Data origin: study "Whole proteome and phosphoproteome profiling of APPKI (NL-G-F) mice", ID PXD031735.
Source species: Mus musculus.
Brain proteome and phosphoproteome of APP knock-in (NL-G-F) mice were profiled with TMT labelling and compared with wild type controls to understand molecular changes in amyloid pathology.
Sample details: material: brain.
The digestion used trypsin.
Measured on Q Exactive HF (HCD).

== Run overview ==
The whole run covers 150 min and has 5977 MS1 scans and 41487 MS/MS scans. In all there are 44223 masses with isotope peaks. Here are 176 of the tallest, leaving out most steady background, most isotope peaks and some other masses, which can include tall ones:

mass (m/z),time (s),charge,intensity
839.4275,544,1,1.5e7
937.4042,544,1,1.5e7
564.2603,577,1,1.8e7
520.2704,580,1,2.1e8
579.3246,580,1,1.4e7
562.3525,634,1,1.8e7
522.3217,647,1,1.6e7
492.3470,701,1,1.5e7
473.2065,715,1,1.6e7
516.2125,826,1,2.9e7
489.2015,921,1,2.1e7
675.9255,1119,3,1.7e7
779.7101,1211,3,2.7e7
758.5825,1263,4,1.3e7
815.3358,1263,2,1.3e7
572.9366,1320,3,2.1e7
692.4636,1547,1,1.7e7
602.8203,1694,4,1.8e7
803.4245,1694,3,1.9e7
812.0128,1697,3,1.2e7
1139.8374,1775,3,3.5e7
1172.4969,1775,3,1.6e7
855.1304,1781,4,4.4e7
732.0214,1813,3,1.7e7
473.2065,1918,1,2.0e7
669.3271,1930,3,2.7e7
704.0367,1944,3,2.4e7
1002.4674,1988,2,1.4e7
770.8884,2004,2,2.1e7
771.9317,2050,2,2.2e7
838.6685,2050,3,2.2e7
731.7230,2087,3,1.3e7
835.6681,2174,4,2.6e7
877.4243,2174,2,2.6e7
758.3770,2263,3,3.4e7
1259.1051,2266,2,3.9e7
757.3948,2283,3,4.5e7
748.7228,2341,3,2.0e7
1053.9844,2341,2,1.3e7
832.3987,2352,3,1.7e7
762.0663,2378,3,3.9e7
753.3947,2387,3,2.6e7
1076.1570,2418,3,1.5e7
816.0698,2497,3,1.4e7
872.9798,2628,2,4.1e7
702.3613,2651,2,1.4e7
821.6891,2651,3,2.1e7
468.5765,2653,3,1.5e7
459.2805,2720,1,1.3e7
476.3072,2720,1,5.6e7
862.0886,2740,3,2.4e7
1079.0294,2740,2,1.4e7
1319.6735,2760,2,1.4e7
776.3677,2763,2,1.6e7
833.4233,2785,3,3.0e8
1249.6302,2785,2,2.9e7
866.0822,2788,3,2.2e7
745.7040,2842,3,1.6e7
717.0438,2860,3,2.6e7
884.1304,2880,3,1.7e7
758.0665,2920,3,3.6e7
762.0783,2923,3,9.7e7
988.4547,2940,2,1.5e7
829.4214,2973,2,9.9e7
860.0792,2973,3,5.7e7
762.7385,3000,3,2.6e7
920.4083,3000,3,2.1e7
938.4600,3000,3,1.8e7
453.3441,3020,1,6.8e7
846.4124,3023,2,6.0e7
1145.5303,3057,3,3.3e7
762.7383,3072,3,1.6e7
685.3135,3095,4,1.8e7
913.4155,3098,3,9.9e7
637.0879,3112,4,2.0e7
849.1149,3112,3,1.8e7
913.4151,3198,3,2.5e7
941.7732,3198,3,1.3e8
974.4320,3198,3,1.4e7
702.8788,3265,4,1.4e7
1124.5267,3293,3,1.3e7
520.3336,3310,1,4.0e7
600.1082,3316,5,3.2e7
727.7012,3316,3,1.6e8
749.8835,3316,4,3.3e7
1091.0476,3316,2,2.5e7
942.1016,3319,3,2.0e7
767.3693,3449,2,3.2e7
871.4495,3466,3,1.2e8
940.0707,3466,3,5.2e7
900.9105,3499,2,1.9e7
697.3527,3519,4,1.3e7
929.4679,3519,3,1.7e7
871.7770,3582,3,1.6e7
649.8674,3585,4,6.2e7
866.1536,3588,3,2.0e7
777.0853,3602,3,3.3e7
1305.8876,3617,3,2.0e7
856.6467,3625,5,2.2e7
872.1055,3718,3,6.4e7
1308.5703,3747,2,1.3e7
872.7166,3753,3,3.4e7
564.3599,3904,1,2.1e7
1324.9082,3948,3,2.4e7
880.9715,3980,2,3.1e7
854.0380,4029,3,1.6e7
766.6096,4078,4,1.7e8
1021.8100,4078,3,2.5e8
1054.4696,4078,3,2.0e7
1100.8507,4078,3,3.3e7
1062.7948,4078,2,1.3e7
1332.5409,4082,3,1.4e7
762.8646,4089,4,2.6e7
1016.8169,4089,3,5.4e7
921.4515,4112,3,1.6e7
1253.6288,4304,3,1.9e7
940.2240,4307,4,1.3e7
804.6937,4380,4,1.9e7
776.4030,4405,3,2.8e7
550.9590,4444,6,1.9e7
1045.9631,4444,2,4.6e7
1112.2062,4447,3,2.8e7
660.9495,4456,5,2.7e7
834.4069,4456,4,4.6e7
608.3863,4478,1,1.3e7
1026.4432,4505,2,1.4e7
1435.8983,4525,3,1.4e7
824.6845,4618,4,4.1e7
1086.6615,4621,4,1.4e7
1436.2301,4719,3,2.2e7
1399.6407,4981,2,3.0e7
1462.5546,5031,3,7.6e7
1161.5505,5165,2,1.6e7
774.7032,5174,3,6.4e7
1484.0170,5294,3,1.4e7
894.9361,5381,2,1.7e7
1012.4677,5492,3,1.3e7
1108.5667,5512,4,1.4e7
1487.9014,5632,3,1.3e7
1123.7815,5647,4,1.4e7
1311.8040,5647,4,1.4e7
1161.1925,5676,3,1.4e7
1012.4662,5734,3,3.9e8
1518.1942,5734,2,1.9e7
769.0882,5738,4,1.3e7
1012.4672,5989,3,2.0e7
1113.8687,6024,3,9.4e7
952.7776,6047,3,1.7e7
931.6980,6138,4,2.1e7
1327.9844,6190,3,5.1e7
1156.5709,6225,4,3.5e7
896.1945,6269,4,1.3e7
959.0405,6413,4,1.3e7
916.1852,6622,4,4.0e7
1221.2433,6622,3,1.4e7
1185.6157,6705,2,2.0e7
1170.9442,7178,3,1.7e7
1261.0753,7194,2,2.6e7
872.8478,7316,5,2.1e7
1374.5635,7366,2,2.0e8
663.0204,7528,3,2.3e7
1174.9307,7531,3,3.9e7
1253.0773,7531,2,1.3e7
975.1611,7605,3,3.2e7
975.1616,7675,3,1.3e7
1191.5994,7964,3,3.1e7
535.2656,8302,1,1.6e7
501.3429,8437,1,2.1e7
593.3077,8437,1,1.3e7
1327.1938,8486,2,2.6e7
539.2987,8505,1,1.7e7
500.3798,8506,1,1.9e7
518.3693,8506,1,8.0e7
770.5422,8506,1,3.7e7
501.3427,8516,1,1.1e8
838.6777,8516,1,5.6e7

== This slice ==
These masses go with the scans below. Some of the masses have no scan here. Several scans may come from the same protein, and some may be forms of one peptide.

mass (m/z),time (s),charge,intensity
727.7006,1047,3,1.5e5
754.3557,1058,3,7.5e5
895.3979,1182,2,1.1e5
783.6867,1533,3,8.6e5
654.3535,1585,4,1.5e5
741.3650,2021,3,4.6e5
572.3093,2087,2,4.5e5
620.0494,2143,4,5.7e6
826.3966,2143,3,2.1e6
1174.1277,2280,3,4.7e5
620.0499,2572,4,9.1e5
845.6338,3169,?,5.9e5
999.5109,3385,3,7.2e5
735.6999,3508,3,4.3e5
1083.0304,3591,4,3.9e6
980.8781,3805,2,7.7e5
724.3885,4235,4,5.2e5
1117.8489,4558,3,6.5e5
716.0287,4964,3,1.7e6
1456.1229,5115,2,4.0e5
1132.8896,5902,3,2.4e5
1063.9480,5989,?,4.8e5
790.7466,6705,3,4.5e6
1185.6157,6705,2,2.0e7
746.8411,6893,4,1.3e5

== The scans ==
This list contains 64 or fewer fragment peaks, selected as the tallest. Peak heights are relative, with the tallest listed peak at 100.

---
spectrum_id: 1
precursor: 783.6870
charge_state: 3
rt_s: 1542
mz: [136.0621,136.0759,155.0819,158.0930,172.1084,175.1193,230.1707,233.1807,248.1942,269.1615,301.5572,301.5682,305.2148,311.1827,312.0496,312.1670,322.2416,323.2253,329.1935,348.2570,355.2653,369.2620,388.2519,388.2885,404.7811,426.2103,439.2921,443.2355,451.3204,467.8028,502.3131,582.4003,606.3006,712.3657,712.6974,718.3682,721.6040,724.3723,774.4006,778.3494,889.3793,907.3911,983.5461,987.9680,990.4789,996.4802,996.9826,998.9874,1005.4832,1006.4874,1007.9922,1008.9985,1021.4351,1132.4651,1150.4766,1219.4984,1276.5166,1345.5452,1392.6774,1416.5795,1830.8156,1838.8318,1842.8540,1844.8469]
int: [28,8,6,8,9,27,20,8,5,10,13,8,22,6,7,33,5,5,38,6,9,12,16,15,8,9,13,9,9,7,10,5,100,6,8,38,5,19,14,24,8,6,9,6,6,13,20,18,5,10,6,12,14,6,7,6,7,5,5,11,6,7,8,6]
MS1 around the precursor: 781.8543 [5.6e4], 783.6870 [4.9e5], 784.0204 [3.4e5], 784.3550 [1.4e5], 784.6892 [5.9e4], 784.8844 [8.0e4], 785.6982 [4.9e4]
Assignment: (tmtpro)-K(tmtpro)AS(ph)GS(ph)ENEGDYNPGR
How sure: 0.99
Alternative assignments: nothing close
From: DNA topoisomerase 2-beta (Top2b, Q64511)
Fragment annotation:
136.0759	imm Y
155.0819	int(PG)
158.0930	y1-NH3
175.1193	y1
305.2148	intact tag
311.1827	y3-H2O
312.1670	y3-NH3
329.1935	y3
369.2620	b1++
404.7811	b2++
426.2103	y4-NH3
439.2921	b3-H3PO4++
443.2355	y4
467.8028	b4-H3PO4++
606.3006	y5
778.3494	y7
889.3793	y8-H2O
907.3911	y8
1021.4351	y9
1132.4651	y10-H2O
1150.4766	y10
1219.4984	y11-H3PO4
1276.5166	y12-H3PO4

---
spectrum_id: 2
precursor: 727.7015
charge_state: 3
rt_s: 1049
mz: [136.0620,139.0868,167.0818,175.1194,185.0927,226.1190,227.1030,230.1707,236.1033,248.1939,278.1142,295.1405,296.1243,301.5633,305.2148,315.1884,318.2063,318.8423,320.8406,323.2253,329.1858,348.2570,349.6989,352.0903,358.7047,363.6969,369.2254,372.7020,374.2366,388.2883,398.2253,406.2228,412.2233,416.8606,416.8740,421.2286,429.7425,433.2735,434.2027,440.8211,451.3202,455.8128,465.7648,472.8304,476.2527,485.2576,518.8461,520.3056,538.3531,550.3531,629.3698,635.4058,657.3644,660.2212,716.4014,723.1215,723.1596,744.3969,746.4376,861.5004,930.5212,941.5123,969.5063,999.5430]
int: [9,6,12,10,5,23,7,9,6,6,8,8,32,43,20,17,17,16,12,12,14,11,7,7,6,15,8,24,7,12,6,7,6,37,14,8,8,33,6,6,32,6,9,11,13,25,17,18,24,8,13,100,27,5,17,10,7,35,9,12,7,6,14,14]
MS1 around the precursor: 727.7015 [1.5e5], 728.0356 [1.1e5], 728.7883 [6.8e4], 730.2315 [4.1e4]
Assignment: (tmtpro)-QSHSPQPSS(ph)PEPSK(tmtpro)
How sure: 0.95
Alternative assignments: nothing close
From: Junctophilin-1 (Jph1, Q9ET80)
Fragment annotation:
167.0818	int(SP-H2O)
185.0927	int(SP)
226.1190	int(PQ)
227.1030	int(PE)
305.2148	intact tag
318.2063	y3++
329.1858	b3++
352.0903	int(PSS(ph))
363.6969	b4-H2O++
372.7020	b4++
412.2233	b5-H2O++
421.2286	b5++
433.2735	b1
451.3202	y1
465.7648	y6-H3PO4++
476.2527	b6-H2O++
485.2576	b6++
520.3056	b2
538.3531	y2
629.3698	a3
635.4058	y3
657.3644	b3
716.4014	a4
744.3969	b4
746.4376	y4-H2O
861.5004	y5
930.5212	y6-H3PO4
941.5123	a6
969.5063	b6

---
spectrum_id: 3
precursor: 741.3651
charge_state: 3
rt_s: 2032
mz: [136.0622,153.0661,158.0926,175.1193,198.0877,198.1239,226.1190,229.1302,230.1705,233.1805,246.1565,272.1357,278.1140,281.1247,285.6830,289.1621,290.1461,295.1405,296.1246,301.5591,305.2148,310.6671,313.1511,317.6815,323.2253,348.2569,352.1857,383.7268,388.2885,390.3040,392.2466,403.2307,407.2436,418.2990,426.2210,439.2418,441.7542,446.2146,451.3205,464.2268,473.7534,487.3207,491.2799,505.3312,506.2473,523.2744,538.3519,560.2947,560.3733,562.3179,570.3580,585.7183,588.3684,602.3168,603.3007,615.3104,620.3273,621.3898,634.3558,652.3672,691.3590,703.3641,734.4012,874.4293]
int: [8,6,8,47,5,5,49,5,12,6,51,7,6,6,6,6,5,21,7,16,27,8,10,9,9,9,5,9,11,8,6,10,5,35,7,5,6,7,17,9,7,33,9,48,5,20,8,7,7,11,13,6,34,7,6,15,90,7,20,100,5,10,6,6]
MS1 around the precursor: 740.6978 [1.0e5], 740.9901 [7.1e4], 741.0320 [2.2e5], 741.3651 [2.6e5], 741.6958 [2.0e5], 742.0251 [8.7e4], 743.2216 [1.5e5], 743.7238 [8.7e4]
Assignment: (tmtpro)-LSM(ox)PQSAAVNTT(ph)PPHNR as its M+1 isotope
How sure: 0.85
Alternative assignments: (tmtpro)-LSM(ox)PQS(ph)AAVNTTPPHNR as its M+1 isotope, probability 0.10
Localization is not certain.
From: Ral GTPase-activating protein subunit beta (Ralgapb, Q8BQZ4)
Fragment annotation, assuming the first:
158.0926	y1-NH3
175.1193	y1
198.1239	int(PQ-CO)
226.1190	int(PQ)
272.1357	y2-NH3
289.1621	y2
295.1405	int(PQS-H2O)
305.2148	intact tag
310.6671	y5++
313.1511	int(PQS)
352.1857	y6-H3PO4++
390.3040	a1
418.2990	b1
426.2210	y3
446.2146	int(PPHN)
487.3207	b2-H2O
505.3312	b2
506.2473	y4-NH3
523.2744	y4
588.3684	b3-CH4SO
603.3007	y5-NH3
620.3273	y5
634.3558	b3-H2O
652.3672	b3
703.3641	y6-H3PO4

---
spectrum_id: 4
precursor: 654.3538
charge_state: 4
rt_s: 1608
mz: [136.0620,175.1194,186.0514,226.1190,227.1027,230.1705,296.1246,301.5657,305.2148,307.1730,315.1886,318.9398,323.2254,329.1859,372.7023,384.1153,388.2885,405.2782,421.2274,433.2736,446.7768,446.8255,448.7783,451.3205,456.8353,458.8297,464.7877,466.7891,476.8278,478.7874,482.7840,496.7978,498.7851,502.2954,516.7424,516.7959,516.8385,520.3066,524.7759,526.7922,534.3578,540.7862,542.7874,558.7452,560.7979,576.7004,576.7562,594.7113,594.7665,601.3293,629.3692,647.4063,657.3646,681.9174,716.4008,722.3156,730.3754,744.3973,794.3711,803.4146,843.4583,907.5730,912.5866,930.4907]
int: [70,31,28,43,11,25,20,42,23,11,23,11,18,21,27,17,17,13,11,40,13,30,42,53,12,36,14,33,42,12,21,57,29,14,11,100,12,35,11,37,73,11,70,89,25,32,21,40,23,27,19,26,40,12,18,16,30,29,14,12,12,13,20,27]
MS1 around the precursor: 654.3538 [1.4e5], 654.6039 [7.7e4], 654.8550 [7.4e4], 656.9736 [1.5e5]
Assignment: (tmtpro)-QSHSPQPSS(ph)PEPSK(tmtpro)K(tmtpro) as its M+1 isotope
How sure: 0.85
Alternative assignments: nothing close
From: Junctophilin-1 (Jph1, Q9ET80)
Fragment annotation:
305.2148	intact tag
329.1859	b3++
372.7023	b4++
405.2782	a1
421.2274	b5++
433.2736	b1
451.3205	y1
476.8278	y3-H2O++
502.2954	b2-H2O
520.3066	b2
524.7759	b7-H2O++
534.3578	y4++
629.3692	a3
647.4063	y6++
657.3646	b3
681.9174	y7-H3PO4++
716.4008	a4
744.3973	b4

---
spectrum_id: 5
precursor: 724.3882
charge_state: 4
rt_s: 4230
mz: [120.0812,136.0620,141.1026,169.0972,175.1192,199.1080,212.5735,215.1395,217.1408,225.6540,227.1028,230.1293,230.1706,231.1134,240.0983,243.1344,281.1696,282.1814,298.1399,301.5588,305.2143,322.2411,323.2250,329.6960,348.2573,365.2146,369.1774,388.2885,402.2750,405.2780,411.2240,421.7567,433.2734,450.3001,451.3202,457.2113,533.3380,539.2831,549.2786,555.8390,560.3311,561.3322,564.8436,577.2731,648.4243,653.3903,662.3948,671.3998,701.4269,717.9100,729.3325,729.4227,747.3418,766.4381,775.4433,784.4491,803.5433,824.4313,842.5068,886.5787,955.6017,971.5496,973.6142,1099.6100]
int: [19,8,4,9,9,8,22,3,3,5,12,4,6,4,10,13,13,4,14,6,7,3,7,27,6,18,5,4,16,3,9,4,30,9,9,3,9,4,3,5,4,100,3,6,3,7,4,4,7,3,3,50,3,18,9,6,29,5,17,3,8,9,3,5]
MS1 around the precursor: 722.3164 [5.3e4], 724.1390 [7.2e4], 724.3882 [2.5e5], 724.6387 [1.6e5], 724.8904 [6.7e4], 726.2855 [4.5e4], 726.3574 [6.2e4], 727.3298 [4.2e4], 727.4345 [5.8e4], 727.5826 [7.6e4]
Assignment: (tmtpro)-QQPALEQFPEAAAHST(ph)PVK(tmtpro)R as its M+1 isotope
How sure: 0.90
Alternative assignments: (tmtpro)-QQPALEQFPEAAAHS(ph)TPVK(tmtpro)R as its M+1 isotope, probability 0.05
Localization is not certain.
From: Band 4.1-like protein 3 (Epb41l3, Q9WV92)
Fragment annotation, assuming the first:
120.0812	imm F
141.1026	int(PA-CO)
169.0972	int(PA)
175.1192	y1
199.1080	int(PE-CO)
215.1395	int(LE-CO)
227.1028	int(PE)
243.1344	int(LE)
282.1814	int(PAL)
298.1399	int(PEA)
305.2143	intact tag
369.1774	int(PEAA)
402.2750	y4++
405.2780	a1
411.2240	int(PALE)
433.2734	b1
533.3380	a2
539.2831	int(PALEQ)
555.8390	y7-H3PO4++
561.3322	b2
577.2731	int(PEAAAH)
662.3948	y10-H3PO4++
701.4269	a4
729.4227	b4
775.4433	y12-H3PO4++
803.5433	y4
824.4313	y12++
842.5068	b5
886.5787	y5-H3PO4
971.5496	b6
973.6142	y6-H3PO4
1099.6100	b7

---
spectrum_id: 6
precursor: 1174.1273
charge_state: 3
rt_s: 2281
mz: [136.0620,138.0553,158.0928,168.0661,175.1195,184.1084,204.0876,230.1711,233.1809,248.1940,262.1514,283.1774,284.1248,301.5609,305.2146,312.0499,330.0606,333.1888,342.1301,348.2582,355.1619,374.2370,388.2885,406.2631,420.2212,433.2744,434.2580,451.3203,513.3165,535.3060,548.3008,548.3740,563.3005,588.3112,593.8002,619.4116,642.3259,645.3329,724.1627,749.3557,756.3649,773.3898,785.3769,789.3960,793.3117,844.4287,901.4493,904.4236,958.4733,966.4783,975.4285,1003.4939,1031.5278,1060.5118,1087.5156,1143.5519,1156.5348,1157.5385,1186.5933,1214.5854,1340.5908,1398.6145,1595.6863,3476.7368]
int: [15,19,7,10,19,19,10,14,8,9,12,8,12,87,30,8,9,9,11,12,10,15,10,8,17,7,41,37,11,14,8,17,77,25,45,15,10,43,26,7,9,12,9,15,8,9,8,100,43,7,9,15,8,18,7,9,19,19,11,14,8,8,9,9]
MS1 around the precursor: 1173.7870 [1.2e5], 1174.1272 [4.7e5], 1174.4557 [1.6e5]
Assignment: (tmtpro)-EEPEDVGM(ox)APGEAS(ph)QGS(ph)DS(ph)EGGAQGPASASR
How sure: 0.70
Alternative assignments: nothing close
From: (E3-independent) E2 ubiquitin-conjugating enzyme UBE2O (Ube2o, Q6ZPJ3), if the peptide is right
Fragment annotation:
158.0928	y1-NH3
175.1195	y1
262.1514	y2
284.1248	int(PGE)
305.2146	intact tag
333.1888	y3
342.1301	int(PED)
355.1619	int(APGE)
406.2631	a1
420.2212	y4
434.2580	b1
535.3060	a2
563.3005	b2
588.3112	y6
645.3329	y7
756.3649	y8-NH3
773.3898	y8
789.3960	b4
844.4287	y9
901.4493	y10
904.4236	b5
958.4733	y11
1003.4939	b6
1060.5118	b7
1087.5156	y12
1143.5519	b8-CH4SO
1156.5348	y13-H3PO4
1157.5385	y13-H3PO4 isotope
1214.5854	b9-CH4SO

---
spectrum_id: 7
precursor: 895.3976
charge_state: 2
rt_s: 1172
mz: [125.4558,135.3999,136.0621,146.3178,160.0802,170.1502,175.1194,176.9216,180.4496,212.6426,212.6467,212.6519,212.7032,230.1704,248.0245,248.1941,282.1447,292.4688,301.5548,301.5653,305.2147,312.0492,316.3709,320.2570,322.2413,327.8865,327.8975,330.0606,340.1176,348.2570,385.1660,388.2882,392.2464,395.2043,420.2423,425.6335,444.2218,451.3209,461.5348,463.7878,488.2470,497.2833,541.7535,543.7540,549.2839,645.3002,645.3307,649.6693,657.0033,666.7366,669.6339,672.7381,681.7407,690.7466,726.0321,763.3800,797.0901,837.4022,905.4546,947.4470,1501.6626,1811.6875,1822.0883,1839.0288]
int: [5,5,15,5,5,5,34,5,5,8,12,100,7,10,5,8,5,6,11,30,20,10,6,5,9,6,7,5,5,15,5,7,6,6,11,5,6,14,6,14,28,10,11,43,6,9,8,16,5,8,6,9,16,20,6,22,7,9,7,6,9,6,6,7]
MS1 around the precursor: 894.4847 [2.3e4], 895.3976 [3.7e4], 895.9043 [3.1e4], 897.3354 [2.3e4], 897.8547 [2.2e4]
Assignment: (tmtpro)-DEVDAAEST(ph)PTDR
How sure: 0.70
Alternative assignments: (tmtpro)-DEVDAAES(ph)TPTDR, probability 0.30
Localization is not certain.
From: Band 4.1-like protein 3 (Epb41l3, Q9WV92)
Fragment annotation, assuming the first:
175.1194	y1
305.2147	intact tag
392.2464	a1
420.2423	b1
488.2470	y4
549.2839	b2
763.3800	b4
905.4546	b6

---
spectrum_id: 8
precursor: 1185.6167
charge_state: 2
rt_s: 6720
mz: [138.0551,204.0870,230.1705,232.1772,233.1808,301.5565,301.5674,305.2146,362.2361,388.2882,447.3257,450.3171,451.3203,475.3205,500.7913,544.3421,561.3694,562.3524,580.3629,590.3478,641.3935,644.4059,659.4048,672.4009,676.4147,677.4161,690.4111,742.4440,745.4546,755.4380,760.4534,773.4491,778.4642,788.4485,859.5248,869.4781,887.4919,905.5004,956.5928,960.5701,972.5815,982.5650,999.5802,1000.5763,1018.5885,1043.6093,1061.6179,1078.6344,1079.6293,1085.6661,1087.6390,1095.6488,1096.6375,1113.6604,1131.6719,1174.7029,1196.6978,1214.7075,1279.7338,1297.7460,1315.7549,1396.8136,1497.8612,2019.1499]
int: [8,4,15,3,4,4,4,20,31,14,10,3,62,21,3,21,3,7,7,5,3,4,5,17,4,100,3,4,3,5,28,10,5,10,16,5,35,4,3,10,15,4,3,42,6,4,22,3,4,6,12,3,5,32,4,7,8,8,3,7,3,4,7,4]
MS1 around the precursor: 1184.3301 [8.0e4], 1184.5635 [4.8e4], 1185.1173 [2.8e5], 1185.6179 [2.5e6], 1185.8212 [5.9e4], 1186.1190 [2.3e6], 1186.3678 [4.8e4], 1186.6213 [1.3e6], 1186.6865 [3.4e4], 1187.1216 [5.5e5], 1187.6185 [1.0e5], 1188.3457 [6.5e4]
Assignment: (tmtpro)-GISQT(ph)NLITTVT(ph)PEK(tmtpro)
How sure: 0.85
Alternative assignments: (tmtpro)-GIS(ph)QTNLITTVT(ph)PEK(tmtpro), probability 0.10
Localization is not certain.
From: Band 4.1-like protein 3 (Epb41l3, Q9WV92)
Fragment annotation, assuming the first:
305.2146	intact tag
362.2361	b1
447.3257	a2
451.3203	y1
475.3205	b2
544.3421	b3-H2O
562.3524	b3
580.3629	y2
659.4048	y3-H2O
672.4009	b4-H2O
677.4161	y3
690.4111	b4
760.4534	y4-H3PO4
773.4491	b5-H3PO4
859.5248	y5-H3PO4
887.4919	b6-H3PO4
960.5701	y6-H3PO4
1000.5763	b7-H3PO4
1061.6179	y7-H3PO4
1113.6604	b8-H3PO4
1174.7029	y8-H3PO4
1214.7075	b9-H3PO4
1315.7549	b10-H3PO4

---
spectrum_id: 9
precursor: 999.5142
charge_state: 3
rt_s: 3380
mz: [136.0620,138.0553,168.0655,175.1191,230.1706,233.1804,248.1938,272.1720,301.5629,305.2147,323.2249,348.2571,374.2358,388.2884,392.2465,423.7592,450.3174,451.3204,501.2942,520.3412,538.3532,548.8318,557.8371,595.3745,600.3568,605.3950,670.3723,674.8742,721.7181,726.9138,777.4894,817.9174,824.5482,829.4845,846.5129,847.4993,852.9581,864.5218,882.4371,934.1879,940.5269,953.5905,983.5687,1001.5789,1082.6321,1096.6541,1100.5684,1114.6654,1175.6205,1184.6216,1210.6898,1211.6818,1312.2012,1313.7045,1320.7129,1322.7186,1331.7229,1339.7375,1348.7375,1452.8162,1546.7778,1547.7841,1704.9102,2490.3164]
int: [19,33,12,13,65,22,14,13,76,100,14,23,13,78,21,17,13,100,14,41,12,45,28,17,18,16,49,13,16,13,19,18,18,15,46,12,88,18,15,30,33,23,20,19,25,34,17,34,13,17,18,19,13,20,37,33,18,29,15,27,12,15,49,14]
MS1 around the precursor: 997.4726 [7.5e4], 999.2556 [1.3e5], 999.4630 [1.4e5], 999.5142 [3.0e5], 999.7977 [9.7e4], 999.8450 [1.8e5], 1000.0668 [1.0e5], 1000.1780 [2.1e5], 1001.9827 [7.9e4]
Assignment: (tmtpro)-SK(tmtpro)EEQELHDIHS(ph)TRS(ph)K(tmtpro)
How sure: 0.45
Alternative assignments: (tmtpro)-SK(tmtpro)EEQELHDIHS(ph)T(ph)RSK(tmtpro), probability 0.40
Localization is not certain.
From: Neuronal membrane glycoprotein M6-a (Gpm6a, P35802)
Fragment annotation, assuming the first:
305.2147	intact tag
392.2465	b1
451.3204	y1
520.3412	y2-H3PO4
670.3723	b6++
726.9138	b7++
777.4894	y4-H3PO4
824.5482	b2
852.9581	b9++
953.5905	b3
1082.6321	b4
1210.6898	b5
1322.7186	b6-NH3
1339.7375	b6
1452.8162	b7
1704.9102	b9

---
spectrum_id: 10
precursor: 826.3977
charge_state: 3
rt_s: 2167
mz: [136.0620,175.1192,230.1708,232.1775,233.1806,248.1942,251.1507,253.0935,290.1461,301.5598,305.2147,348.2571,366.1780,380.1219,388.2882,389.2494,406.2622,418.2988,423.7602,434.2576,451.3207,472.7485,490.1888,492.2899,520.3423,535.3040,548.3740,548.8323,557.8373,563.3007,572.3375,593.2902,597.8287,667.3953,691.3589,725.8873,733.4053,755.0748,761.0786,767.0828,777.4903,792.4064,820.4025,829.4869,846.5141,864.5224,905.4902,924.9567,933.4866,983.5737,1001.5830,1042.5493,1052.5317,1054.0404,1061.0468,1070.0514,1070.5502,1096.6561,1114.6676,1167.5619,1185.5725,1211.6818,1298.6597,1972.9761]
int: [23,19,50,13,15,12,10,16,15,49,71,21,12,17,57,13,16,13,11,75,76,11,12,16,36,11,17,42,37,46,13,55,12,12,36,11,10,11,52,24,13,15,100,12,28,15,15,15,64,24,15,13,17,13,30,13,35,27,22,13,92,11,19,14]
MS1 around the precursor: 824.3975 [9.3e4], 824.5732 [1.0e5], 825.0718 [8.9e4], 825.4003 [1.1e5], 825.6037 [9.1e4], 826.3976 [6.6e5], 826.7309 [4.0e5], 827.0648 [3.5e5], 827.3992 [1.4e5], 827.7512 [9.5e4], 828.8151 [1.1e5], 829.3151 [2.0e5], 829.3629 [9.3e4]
Assignment: (tmtpro)-EEQELHDIHS(ph)TRS(ph)K(tmtpro)
How sure: 0.95
Alternative assignments: nothing close
From: Neuronal membrane glycoprotein M6-a (Gpm6a, P35802)
Fragment annotation:
251.1507	int(LH)
253.0935	int(HD)
305.2147	intact tag
366.1780	int(LHD)
389.2494	y4-H3PO4++
406.2622	a1
434.2576	b1
451.3207	y1
472.7485	y5-H3PO4++
520.3423	y2-H3PO4
535.3040	a2
563.3007	b2
593.2902	b7++
691.3589	b3
777.4903	y4-H3PO4
792.4064	a4
820.4025	b4
905.4902	a5
933.4866	b5
1042.5493	a6
1052.5317	b6-H2O
1070.5502	b6
1167.5619	b7-H2O
1185.5725	b7
1298.6597	b8

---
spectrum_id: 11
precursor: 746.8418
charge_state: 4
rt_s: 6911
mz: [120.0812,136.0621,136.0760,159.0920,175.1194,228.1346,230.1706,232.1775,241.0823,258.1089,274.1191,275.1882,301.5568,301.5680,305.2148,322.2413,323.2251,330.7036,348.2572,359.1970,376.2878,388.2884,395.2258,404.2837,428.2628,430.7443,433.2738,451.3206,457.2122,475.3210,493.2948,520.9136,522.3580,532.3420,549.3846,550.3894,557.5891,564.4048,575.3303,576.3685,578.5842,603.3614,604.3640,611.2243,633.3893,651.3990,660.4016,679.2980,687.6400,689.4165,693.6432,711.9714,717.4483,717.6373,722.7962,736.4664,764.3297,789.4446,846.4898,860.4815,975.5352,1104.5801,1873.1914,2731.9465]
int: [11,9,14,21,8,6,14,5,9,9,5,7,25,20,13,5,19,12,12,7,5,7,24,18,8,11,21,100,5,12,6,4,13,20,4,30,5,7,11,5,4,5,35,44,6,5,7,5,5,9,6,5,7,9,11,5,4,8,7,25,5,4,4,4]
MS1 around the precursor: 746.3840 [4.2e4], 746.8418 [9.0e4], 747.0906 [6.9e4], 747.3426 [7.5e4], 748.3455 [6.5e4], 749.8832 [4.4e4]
Assignment: (tmtpro)-AGAREADDS(ph)GPEAQSC(cam)K(tmtpro)DQ(deam)M(ox)R
How sure: 0.10
Alternative assignments: (tmtpro)-AGAREADDSGPEAQS(ph)C(cam)K(tmtpro)DQM(ox)R as its M+1 isotope, probability 0.10; (tmtpro)-AGAREADDS(ph)GPEAQSC(cam)K(tmtpro)DQM(ox)R as its M+1 isotope, probability 0.10; (tmtpro)-AGAREADDS(ph)GPEAQ(deam)SC(cam)K(tmtpro)DQM(ox)R, probability 0.05
From: Rho guanine nucleotide exchange factor 4 (Arhgef4, E9PYK8), if the peptide is right
Fragment annotation, assuming the first:
175.1194	y1
330.7036	b4++
348.2572	a1
395.2258	b5++
430.7443	b6++
433.2738	b2
557.5891	y11+++
660.4016	b4
789.4446	b5
860.4815	b6

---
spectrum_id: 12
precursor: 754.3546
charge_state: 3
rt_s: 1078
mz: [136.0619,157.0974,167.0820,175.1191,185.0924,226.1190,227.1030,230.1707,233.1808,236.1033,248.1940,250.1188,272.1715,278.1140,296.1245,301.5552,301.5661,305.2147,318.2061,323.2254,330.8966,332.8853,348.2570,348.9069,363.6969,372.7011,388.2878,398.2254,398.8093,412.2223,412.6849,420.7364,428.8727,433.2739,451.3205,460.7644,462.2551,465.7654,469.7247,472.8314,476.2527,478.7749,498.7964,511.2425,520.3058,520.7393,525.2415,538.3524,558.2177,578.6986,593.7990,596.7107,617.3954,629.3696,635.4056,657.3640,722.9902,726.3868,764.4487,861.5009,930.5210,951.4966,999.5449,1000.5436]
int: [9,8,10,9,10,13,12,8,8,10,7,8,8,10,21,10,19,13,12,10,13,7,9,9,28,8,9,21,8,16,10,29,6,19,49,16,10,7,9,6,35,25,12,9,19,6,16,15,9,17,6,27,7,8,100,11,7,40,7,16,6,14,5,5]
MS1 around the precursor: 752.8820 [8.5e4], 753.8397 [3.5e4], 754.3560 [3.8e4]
Relative to scan 2, this peptide measures about 79.96 Da heavier. The peaks in common include that scan's b1, b2, b3, y1, y2, y3, y3++ and y5. Moved by the same mass, divided by the ion's charge: scan 2's b4++ to 412.6849, b6++ to 525.2415.
Assignment: (tmtpro)-QSHS(ph)PQPSS(ph)PEPSK(tmtpro)
How sure: 0.95
Alternative assignments: nothing close
From: Junctophilin-1 (Jph1, Q9ET80)
Fragment annotation:
157.0974	int(PS-CO)
167.0820	int(PS-H2O)
185.0924	int(PS)
226.1190	int(PQ)
227.1030	int(PE)
305.2147	intact tag
318.2061	y3++
363.6969	b4-H3PO4++
412.2223	b5-H3PO4++
412.6849	b4++
433.2739	b1
451.3205	y1
465.7654	y6-H3PO4++
476.2527	b6-H3PO4++
520.3058	b2
525.2415	b6++
538.3524	y2
617.3954	y3-H2O
629.3696	a3
635.4056	y3
657.3640	b3
726.3868	b4-H3PO4
764.4487	y4
861.5009	y5
930.5210	y6-H3PO4
951.4966	b6-H3PO4

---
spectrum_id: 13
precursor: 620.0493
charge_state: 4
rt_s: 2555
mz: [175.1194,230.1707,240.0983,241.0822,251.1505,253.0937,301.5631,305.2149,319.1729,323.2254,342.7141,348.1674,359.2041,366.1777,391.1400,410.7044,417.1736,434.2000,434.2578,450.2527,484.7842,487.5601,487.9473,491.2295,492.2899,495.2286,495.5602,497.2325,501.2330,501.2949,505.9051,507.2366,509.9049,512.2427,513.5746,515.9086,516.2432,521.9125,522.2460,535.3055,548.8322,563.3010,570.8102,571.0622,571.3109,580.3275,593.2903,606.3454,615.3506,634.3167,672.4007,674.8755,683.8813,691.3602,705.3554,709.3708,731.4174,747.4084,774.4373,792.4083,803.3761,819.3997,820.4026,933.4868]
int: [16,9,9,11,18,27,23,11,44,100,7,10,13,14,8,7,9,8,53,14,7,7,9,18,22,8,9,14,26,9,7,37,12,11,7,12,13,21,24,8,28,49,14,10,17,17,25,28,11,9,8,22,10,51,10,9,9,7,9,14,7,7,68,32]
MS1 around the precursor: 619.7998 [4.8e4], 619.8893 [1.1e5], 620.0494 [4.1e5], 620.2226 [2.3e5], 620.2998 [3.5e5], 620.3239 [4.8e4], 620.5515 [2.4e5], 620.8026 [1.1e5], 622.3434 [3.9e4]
Same neutral mass as scan 10, at another charge, but 6 min later. A modification may sit on another residue here, which would move the fragments between the two sites. The peaks in common include scan 10's b1, b2, b3, b4, b5 and b7++.
Assignment: (tmtpro)-EEQELHDIHS(ph)T(ph)RSK(tmtpro)
How sure: 0.55
Alternative assignments: (tmtpro)-EEQELHDIHS(ph)TRS(ph)K(tmtpro), probability 0.20; (tmtpro)-EEQELHDIHST(ph)RS(ph)K(tmtpro), probability 0.15
Localization is not certain.
From: Neuronal membrane glycoprotein M6-a (Gpm6a, P35802)
Fragment annotation, assuming the first:
305.2149	intact tag
366.1777	int(LHD)
434.2578	b1
535.3055	a2
563.3010	b2
593.2903	b7++
691.3602	b3
792.4083	a4
803.3761	b4-NH3
820.4026	b4
933.4868	b5

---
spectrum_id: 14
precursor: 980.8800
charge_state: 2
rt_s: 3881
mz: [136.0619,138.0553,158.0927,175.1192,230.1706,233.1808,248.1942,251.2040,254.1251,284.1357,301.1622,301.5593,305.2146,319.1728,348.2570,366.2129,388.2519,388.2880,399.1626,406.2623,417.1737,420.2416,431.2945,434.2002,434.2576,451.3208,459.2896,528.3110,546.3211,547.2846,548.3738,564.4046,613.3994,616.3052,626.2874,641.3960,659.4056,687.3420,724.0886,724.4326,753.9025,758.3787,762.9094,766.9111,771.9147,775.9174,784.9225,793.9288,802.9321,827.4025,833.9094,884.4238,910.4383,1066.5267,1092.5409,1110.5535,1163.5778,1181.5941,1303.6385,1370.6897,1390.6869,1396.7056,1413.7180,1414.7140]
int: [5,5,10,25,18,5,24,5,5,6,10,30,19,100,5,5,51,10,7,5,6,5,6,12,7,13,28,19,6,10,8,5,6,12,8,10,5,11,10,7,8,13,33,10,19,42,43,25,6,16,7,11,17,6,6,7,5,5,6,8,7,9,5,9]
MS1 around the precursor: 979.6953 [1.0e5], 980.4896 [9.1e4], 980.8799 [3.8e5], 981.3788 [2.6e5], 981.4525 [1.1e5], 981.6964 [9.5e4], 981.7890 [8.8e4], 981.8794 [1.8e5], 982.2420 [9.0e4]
Assignment: (tmtpro)-T(ph)ASLT(ph)S(ph)AAS(ph)IDGSR
How sure: 0.75
Alternative assignments: (tmtpro)-TAS(ph)LT(ph)S(ph)AAS(ph)IDGSR, probability 0.15
Localization is not certain.
From: Protein NDRG2 (Ndrg2, Q9QYG0)
Fragment annotation, assuming the first:
158.0927	y1-NH3
175.1192	y1
301.1622	y3-H2O
305.2146	intact tag
319.1728	y3
417.1737	y4-NH3
434.2002	y4
459.2896	b2-H3PO4
546.3211	b3-H3PO4
547.2846	y5
616.3052	a3
626.2874	b3-H2O
659.4056	b4-H3PO4
687.3420	y7-H3PO4
758.3787	y8-H3PO4

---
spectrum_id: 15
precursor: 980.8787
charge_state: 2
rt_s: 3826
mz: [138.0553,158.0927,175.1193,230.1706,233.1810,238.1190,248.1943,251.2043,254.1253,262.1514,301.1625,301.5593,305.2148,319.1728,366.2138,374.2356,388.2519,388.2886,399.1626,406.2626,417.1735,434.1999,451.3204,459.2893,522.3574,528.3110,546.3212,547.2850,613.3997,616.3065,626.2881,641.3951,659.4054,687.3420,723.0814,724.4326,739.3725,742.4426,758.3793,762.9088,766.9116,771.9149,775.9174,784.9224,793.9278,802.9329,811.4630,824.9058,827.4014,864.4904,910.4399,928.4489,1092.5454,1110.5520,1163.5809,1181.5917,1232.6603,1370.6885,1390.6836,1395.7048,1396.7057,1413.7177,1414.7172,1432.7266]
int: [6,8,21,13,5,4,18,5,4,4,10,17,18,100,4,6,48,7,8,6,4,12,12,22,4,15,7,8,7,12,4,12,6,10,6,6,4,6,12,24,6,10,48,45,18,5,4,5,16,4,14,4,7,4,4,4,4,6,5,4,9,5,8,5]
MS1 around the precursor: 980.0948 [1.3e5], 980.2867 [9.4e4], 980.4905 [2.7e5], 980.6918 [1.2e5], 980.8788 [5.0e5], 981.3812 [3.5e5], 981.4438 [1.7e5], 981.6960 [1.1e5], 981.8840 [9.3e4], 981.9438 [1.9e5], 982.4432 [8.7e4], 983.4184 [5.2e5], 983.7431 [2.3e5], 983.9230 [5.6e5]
Assignment: (tmtpro)-T(ph)ASLT(ph)S(ph)AAS(ph)IDGSR
How sure: 0.80
Alternative assignments: (tmtpro)-TAS(ph)LT(ph)S(ph)AAS(ph)IDGSR, probability 0.05; (tmtpro)-T(ph)AS(ph)LTS(ph)AAS(ph)IDGSR, probability 0.05
Localization is not certain.
From: Protein NDRG2 (Ndrg2, Q9QYG0)
Fragment annotation, assuming the first:
158.0927	y1-NH3
175.1193	y1
262.1514	y2
301.1625	y3-H2O
305.2148	intact tag
319.1728	y3
417.1735	y4-NH3
434.1999	y4
459.2893	b2-H3PO4
546.3212	b3-H3PO4
547.2850	y5
616.3065	a3
626.2881	b3-H2O
659.4054	b4-H3PO4
687.3420	y7-H3PO4
739.3725	b4-H2O
758.3793	y8-H3PO4

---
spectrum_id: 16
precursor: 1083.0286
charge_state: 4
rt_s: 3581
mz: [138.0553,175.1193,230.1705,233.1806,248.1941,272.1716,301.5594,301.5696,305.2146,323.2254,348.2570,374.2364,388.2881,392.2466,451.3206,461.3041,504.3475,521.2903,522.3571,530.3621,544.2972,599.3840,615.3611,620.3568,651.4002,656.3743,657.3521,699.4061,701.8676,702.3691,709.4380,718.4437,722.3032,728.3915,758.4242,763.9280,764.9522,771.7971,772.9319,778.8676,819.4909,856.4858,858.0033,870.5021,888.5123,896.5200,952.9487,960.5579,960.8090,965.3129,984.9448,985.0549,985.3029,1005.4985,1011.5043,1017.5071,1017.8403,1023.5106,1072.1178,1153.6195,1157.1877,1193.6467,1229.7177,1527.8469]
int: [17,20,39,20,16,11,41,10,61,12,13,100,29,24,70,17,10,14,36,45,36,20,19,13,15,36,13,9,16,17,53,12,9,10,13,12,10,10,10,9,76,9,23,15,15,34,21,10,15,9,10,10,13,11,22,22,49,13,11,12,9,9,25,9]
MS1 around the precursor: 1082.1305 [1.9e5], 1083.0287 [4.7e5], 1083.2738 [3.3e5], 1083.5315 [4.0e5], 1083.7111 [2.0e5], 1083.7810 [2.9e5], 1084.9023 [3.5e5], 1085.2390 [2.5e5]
Assignment: (tmtpro)-SEEEK(tmtpro)LS(ph)TS(ph)QDAAC(cam)K(tmtpro)DAEETPEPAEAK(tmtpro) as its M+2 isotope
How sure: 0.25
Alternative assignments: (tmtpro)-SEEEK(tmtpro)LS(ph)T(ph)SQDAAC(cam)K(tmtpro)DAEETPEPAEAK(tmtpro) as its M+2 isotope, probability 0.15; (tmtpro)-SEEEK(tmtpro)LS(ph)TSQDAAC(cam)K(tmtpro)DAEET(ph)PEPAEAK(tmtpro) as its M+2 isotope, probability 0.15; (tmtpro)-SEEEK(tmtpro)LST(ph)S(ph)QDAAC(cam)K(tmtpro)DAEETPEPAEAK(tmtpro) as its M+2 isotope, probability 0.10
Localization is not certain.
From: Serine/threonine-protein phosphatase 6 regulatory subunit 3 (Ppp6r3, Q922D4), if the peptide is right
Fragment annotation, assuming the first:
305.2146	intact tag
392.2466	b1
451.3206	y1
504.3475	y2-H2O
521.2903	b2
522.3571	y2
651.4002	y3
819.4909	y5

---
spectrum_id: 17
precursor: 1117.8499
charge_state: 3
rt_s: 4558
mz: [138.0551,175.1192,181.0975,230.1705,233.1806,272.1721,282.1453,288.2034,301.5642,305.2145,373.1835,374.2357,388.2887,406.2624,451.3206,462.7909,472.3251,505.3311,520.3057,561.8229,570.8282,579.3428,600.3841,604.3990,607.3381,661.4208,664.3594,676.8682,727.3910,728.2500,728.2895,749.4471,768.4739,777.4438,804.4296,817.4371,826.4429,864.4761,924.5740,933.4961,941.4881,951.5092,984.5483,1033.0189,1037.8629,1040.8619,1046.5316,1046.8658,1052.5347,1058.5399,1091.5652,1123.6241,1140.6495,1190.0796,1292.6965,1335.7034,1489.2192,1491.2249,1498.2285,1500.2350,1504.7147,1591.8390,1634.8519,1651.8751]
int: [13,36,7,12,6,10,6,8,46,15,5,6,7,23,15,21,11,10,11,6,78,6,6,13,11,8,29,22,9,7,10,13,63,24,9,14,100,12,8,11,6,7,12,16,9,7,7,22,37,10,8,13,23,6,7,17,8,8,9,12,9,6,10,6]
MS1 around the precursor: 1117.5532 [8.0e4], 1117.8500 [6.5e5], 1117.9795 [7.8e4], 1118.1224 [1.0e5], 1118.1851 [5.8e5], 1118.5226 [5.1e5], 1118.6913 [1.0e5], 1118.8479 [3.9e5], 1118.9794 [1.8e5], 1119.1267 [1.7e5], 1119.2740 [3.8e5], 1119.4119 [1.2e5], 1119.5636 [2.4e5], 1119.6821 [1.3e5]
Assignment: (tmtpro)-TNSGISSAS(ph)GGS(ph)TEPTTPDSERPAQALLR
How sure: 0.90
Alternative assignments: nothing close
From: Ral GTPase-activating protein subunit beta (Ralgapb, Q8BQZ4)
Fragment annotation:
175.1192	y1
288.2034	y2
305.2145	intact tag
373.1835	int(SER)
406.2624	b1
462.7909	y8++
472.3251	y4
520.3057	b2
561.8229	y10-H2O++
570.8282	y10++
579.3428	a3
600.3841	y5
607.3381	b3
664.3594	b4
676.8682	y12++
727.3910	y13++
749.4471	a5
768.4739	y7
777.4438	b5
817.4371	y15-H2O++
826.4429	y15++
864.4761	b6
924.5740	y8
933.4961	b7-H2O
941.4881	y17++
951.5092	b7
1033.0189	y20-H3PO4++
1091.5652	b9-H3PO4
1123.6241	y10-NH3
1140.6495	y10
1335.7034	y12-NH3
1634.8519	y15-NH3
1651.8751	y15

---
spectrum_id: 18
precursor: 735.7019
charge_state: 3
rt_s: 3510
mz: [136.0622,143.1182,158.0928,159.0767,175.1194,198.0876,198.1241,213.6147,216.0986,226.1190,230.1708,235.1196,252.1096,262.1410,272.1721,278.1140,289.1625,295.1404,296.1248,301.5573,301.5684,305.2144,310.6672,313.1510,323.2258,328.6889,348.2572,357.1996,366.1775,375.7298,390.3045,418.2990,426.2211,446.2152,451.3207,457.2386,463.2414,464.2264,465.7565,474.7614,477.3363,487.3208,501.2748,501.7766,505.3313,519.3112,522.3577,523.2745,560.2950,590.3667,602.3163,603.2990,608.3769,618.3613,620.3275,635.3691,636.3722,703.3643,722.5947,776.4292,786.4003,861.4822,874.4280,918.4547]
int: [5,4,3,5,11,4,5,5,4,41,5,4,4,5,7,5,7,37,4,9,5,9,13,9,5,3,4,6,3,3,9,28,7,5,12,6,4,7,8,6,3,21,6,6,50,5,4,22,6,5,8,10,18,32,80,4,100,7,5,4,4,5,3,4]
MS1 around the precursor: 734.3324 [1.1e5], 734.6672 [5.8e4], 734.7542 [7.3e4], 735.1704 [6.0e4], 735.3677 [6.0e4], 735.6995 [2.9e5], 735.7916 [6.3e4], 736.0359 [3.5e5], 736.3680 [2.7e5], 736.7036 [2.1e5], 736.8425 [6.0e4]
Assignment: (tmtpro)-LSMPQSAAVNTT(ph)PPHNR
How sure: 0.95
Alternative assignments: nothing close
From: Ral GTPase-activating protein subunit beta (Ralgapb, Q8BQZ4)
Fragment annotation:
158.0928	y1-NH3
159.0767	int(SA)
175.1194	y1
198.0876	int(QS-H2O)
198.1241	int(PQ-CO)
213.6147	y3++
216.0986	int(QS)
226.1190	int(PQ)
235.1196	int(PH)
252.1096	int(HN)
262.1410	y4++
289.1625	y2
295.1404	int(PQS-H2O)
305.2144	intact tag
310.6672	y5++
313.1510	int(PQS)
390.3045	a1
418.2990	b1
426.2211	y3
446.2152	int(PPHN)
477.3363	a2
487.3208	b2-H2O
505.3313	b2
523.2745	y4
603.2990	y5-NH3
608.3769	a3
618.3613	b3-H2O
620.3275	y5
636.3722	b3
703.3643	y6-H3PO4
861.4822	b5
918.4547	y8-H3PO4

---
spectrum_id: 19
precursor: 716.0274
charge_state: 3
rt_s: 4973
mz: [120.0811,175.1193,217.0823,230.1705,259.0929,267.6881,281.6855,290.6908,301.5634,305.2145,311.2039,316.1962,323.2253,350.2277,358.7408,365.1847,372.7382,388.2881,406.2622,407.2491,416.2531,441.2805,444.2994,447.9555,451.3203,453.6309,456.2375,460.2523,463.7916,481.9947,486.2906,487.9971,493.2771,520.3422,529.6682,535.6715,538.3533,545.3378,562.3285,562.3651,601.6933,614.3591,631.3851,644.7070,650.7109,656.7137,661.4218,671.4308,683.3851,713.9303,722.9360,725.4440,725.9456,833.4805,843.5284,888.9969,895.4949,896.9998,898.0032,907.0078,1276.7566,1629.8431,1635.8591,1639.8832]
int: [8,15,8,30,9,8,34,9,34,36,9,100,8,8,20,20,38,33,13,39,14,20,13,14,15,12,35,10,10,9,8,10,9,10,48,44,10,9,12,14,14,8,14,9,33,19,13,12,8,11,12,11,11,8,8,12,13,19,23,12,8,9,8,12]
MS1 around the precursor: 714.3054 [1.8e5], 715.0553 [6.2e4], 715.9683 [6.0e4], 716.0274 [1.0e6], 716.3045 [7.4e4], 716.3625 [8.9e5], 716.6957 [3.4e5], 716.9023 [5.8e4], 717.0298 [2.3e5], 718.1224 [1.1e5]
Assignment: (tmtpro)-TRS(ph)IS(ph)LK(tmtpro)LDSEE
How sure: 0.40
Alternative assignments: (tmtpro)-TRS(ph)ISLK(tmtpro)LDS(ph)EE, probability 0.15
Localization is not certain.
From: Membrane-associated phosphatidylinositol transfer protein 1 (Pitpnm1, O35954), if the peptide is right
Fragment annotation, assuming the first:
259.0929	y2-H2O
281.6855	b2++
305.2145	intact tag
316.1962	b3-H3PO4++
365.1847	b3++
372.7382	b4-H3PO4++
406.2622	b1
456.2375	b5-H3PO4++
545.3378	b2-NH3
562.3651	b2
631.3851	b3-H3PO4
661.4218	int(K(tmtpro)LD)

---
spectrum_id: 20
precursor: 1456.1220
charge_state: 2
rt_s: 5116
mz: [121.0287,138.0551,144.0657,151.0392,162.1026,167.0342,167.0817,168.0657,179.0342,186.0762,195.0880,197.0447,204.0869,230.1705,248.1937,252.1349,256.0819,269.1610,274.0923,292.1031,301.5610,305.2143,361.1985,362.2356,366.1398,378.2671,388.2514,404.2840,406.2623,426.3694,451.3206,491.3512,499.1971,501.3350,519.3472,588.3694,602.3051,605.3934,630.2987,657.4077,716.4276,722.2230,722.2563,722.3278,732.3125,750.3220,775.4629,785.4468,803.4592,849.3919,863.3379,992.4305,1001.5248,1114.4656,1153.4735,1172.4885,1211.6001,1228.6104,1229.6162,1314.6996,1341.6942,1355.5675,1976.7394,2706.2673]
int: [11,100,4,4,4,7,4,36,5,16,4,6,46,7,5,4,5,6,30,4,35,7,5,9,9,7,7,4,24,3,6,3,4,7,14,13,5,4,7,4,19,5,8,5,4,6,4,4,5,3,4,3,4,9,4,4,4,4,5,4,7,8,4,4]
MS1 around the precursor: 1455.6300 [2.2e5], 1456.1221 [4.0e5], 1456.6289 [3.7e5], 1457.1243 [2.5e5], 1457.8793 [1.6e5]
Assignment: (tmtpro)-TLS(ph)QSSESGT(ph)LPSGPPGHTMEVSC(cam) as its M+1 isotope
How sure: 0.55
Alternative assignments: (tmtpro)-TLS(ph)QSSES(ph)GTLPSGPPGHTMEVSC(cam) as its M+1 isotope, probability 0.15; (tmtpro)-TLS(ph)QSS(ph)ESGTLPSGPPGHTMEVSC(cam) as its M+1 isotope, probability 0.10
Localization is not certain.
From: Protein NDRG2 (Ndrg2, Q9QYG0), if the peptide is right
Fragment annotation, assuming the first:
305.2143	intact tag
378.2671	a1
406.2623	b1
491.3512	a2
501.3350	b2-H2O
519.3472	b2
588.3694	b3-H3PO4
716.4276	b4-H3PO4
803.4592	b5-H3PO4
863.3379	y7
1114.4656	y10
1153.4735	y11-H2O
1355.5675	y13

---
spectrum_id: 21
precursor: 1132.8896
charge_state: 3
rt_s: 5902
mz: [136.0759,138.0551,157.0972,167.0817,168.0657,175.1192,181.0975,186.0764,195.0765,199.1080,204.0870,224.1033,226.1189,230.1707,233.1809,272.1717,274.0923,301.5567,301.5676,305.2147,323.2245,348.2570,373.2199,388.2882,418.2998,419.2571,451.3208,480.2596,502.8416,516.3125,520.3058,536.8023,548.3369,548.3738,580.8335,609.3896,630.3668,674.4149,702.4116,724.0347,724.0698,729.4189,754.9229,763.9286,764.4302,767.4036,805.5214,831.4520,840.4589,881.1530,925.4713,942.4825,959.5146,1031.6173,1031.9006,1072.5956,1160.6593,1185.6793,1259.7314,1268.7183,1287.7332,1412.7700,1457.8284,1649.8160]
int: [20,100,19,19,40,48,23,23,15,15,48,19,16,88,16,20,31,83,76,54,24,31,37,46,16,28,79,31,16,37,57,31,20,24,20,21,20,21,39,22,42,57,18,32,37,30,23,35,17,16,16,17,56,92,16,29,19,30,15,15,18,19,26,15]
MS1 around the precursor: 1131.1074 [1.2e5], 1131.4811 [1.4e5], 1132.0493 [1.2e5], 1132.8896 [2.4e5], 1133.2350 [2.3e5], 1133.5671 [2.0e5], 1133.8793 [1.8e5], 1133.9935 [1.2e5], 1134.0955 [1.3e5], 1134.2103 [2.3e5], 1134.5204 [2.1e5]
Assignment: (tmtpro)-NM(ox)T(ph)VEQLLTGSPTS(ph)PTVEPEK(tmtpro)PTR
How sure: 0.65
Alternative assignments: (tmtpro)-NM(ox)TVEQLLTGS(ph)PTS(ph)PTVEPEK(tmtpro)PTR, probability 0.10; (tmtpro)-NM(ox)T(ph)VEQLLTGS(ph)PTSPTVEPEK(tmtpro)PTR, probability 0.05
Localization is not certain.
From: (E3-independent) E2 ubiquitin-conjugating enzyme UBE2O (Ube2o, Q6ZPJ3), if the peptide is right
Fragment annotation, assuming the first:
175.1192	y1
305.2147	intact tag
373.2199	y3
419.2571	b1
516.3125	y6++
580.8335	y7++
630.3668	y8++
729.4189	y10++
763.9286	y11-H3PO4++
764.4302	y11-H3PO4++ isotope
805.5214	y4
1031.6173	y6
1160.6593	y7
1259.7314	y8
1457.8284	y10

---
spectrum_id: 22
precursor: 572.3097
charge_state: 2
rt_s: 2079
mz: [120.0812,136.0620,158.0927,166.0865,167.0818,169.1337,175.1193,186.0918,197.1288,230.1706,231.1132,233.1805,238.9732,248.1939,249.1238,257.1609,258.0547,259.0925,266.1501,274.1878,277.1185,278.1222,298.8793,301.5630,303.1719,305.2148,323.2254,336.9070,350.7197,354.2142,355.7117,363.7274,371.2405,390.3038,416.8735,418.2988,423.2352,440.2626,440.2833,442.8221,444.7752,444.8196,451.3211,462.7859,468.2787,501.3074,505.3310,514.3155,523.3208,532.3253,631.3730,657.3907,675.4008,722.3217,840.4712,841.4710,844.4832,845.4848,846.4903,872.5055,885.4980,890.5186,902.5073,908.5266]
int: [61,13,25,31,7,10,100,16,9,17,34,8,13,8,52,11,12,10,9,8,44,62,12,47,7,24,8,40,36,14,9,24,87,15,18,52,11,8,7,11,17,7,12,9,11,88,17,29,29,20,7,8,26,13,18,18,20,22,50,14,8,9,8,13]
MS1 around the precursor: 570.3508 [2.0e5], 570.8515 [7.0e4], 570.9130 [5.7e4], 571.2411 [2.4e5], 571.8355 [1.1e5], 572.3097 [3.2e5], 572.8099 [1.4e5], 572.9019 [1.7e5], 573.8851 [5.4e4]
Assignment: (tmtpro)-LSTS(ph)PVR
How sure: 0.65
Alternative assignments: nothing close
From: Band 4.1-like protein 3 (Epb41l3, Q9WV92), if the peptide is right
Fragment annotation:
158.0927	y1-NH3
175.1193	y1
257.1609	y2-NH3
274.1878	y2
305.2148	intact tag
354.2142	y3-NH3
371.2405	y3
390.3038	a1
418.2988	b1
440.2626	y4-H3PO4
505.3310	b2
523.3208	precursor-H3PO4++
675.4008	b4-H3PO4

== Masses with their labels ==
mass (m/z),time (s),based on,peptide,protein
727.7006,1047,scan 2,(tmtpro)-QSHSPQPSS(ph)PEPSK(tmtpro),Jph1
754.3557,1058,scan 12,(tmtpro)-QSHS(ph)PQPSS(ph)PEPSK(tmtpro),Jph1
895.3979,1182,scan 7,(tmtpro)-DEVDAAEST(ph)PTDR (site uncertain),Epb41l3
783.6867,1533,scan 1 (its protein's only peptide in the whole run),(tmtpro)-K(tmtpro)AS(ph)GS(ph)ENEGDYNPGR,Top2b (rests on one peptide)
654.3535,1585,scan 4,(tmtpro)-QSHSPQPSS(ph)PEPSK(tmtpro)K(tmtpro) as its M+1 isotope,Jph1
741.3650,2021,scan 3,(tmtpro)-LSM(ox)PQSAAVNTT(ph)PPHNR as its M+1 isotope (site uncertain),Ralgapb
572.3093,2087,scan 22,(tmtpro)-LSTS(ph)PVR (uncertain),"Epb41l3, if the peptide is right"
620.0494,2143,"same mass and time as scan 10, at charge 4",(tmtpro)-EEQELHDIHS(ph)TRS(ph)K(tmtpro),Gpm6a
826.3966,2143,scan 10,(tmtpro)-EEQELHDIHS(ph)TRS(ph)K(tmtpro),Gpm6a
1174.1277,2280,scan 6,(tmtpro)-EEPEDVGM(ox)APGEAS(ph)QGS(ph)DS(ph)EGGAQGPASASR (uncertain),"Ube2o, if the peptide is right"
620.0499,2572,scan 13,(tmtpro)-EEQELHDIHS(ph)T(ph)RSK(tmtpro) (site uncertain),Gpm6a
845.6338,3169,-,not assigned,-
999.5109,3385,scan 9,(tmtpro)-SK(tmtpro)EEQELHDIHS(ph)TRS(ph)K(tmtpro) (site uncertain),Gpm6a
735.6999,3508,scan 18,(tmtpro)-LSMPQSAAVNTT(ph)PPHNR,Ralgapb
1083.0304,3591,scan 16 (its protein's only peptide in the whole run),(tmtpro)-SEEEK(tmtpro)LS(ph)TS(ph)QDAAC(cam)K(tmtpro)DAEETPEPAEAK(tmtpro) as its M+2 isotope (only a guess),"Ppp6r3, if the peptide is right (rests on one peptide)"
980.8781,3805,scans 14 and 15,(tmtpro)-T(ph)ASLT(ph)S(ph)AAS(ph)IDGSR (site uncertain),Ndrg2
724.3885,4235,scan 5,(tmtpro)-QQPALEQFPEAAAHST(ph)PVK(tmtpro)R as its M+1 isotope (site uncertain),Epb41l3
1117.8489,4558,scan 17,(tmtpro)-TNSGISSAS(ph)GGS(ph)TEPTTPDSERPAQALLR,Ralgapb
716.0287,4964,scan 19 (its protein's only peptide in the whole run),(tmtpro)-TRS(ph)IS(ph)LK(tmtpro)LDSEE (only a guess),"Pitpnm1, if the peptide is right (rests on one peptide)"
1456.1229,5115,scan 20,(tmtpro)-TLS(ph)QSSESGT(ph)LPSGPPGHTMEVSC(cam) as its M+1 isotope (uncertain),"Ndrg2, if the peptide is right"
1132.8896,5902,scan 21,(tmtpro)-NM(ox)T(ph)VEQLLTGSPTS(ph)PTVEPEK(tmtpro)PTR (uncertain),"Ube2o, if the peptide is right"
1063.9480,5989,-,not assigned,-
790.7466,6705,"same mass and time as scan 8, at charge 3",(tmtpro)-GISQT(ph)NLITTVT(ph)PEK(tmtpro) (site uncertain),Epb41l3
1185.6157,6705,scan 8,(tmtpro)-GISQT(ph)NLITTVT(ph)PEK(tmtpro) (site uncertain),Epb41l3
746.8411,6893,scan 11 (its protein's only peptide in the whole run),(tmtpro)-AGAREADDS(ph)GPEAQSC(cam)K(tmtpro)DQ(deam)M(ox)R (only a guess),"Arhgef4, if the peptide is right (rests on one peptide)"

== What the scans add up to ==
- Scans 2, 4 and 12: 2 peptides of Junctophilin-1 (Jph1, Q9ET80). These scans cover residues 472-486 of its 660 residues.
- Scans 3, 17 and 18: 2 peptides of Ral GTPase-activating protein subunit beta (Ralgapb, Q8BQZ4). These scans cover residues 368-384 and 708-736 of its 1484 residues.
- Scans 5, 7 and 8: 3 peptides of Band 4.1-like protein 3 (Epb41l3, Q9WV92). These scans cover residues 49-68, 484-498 and 717-729 of its 929 residues. Scan 22 may belong here too.
- Scans 9, 10 and 13: 2 peptides of Neuronal membrane glycoprotein M6-a (Gpm6a, P35802). These scans cover residues 256-271 of its 278 residues.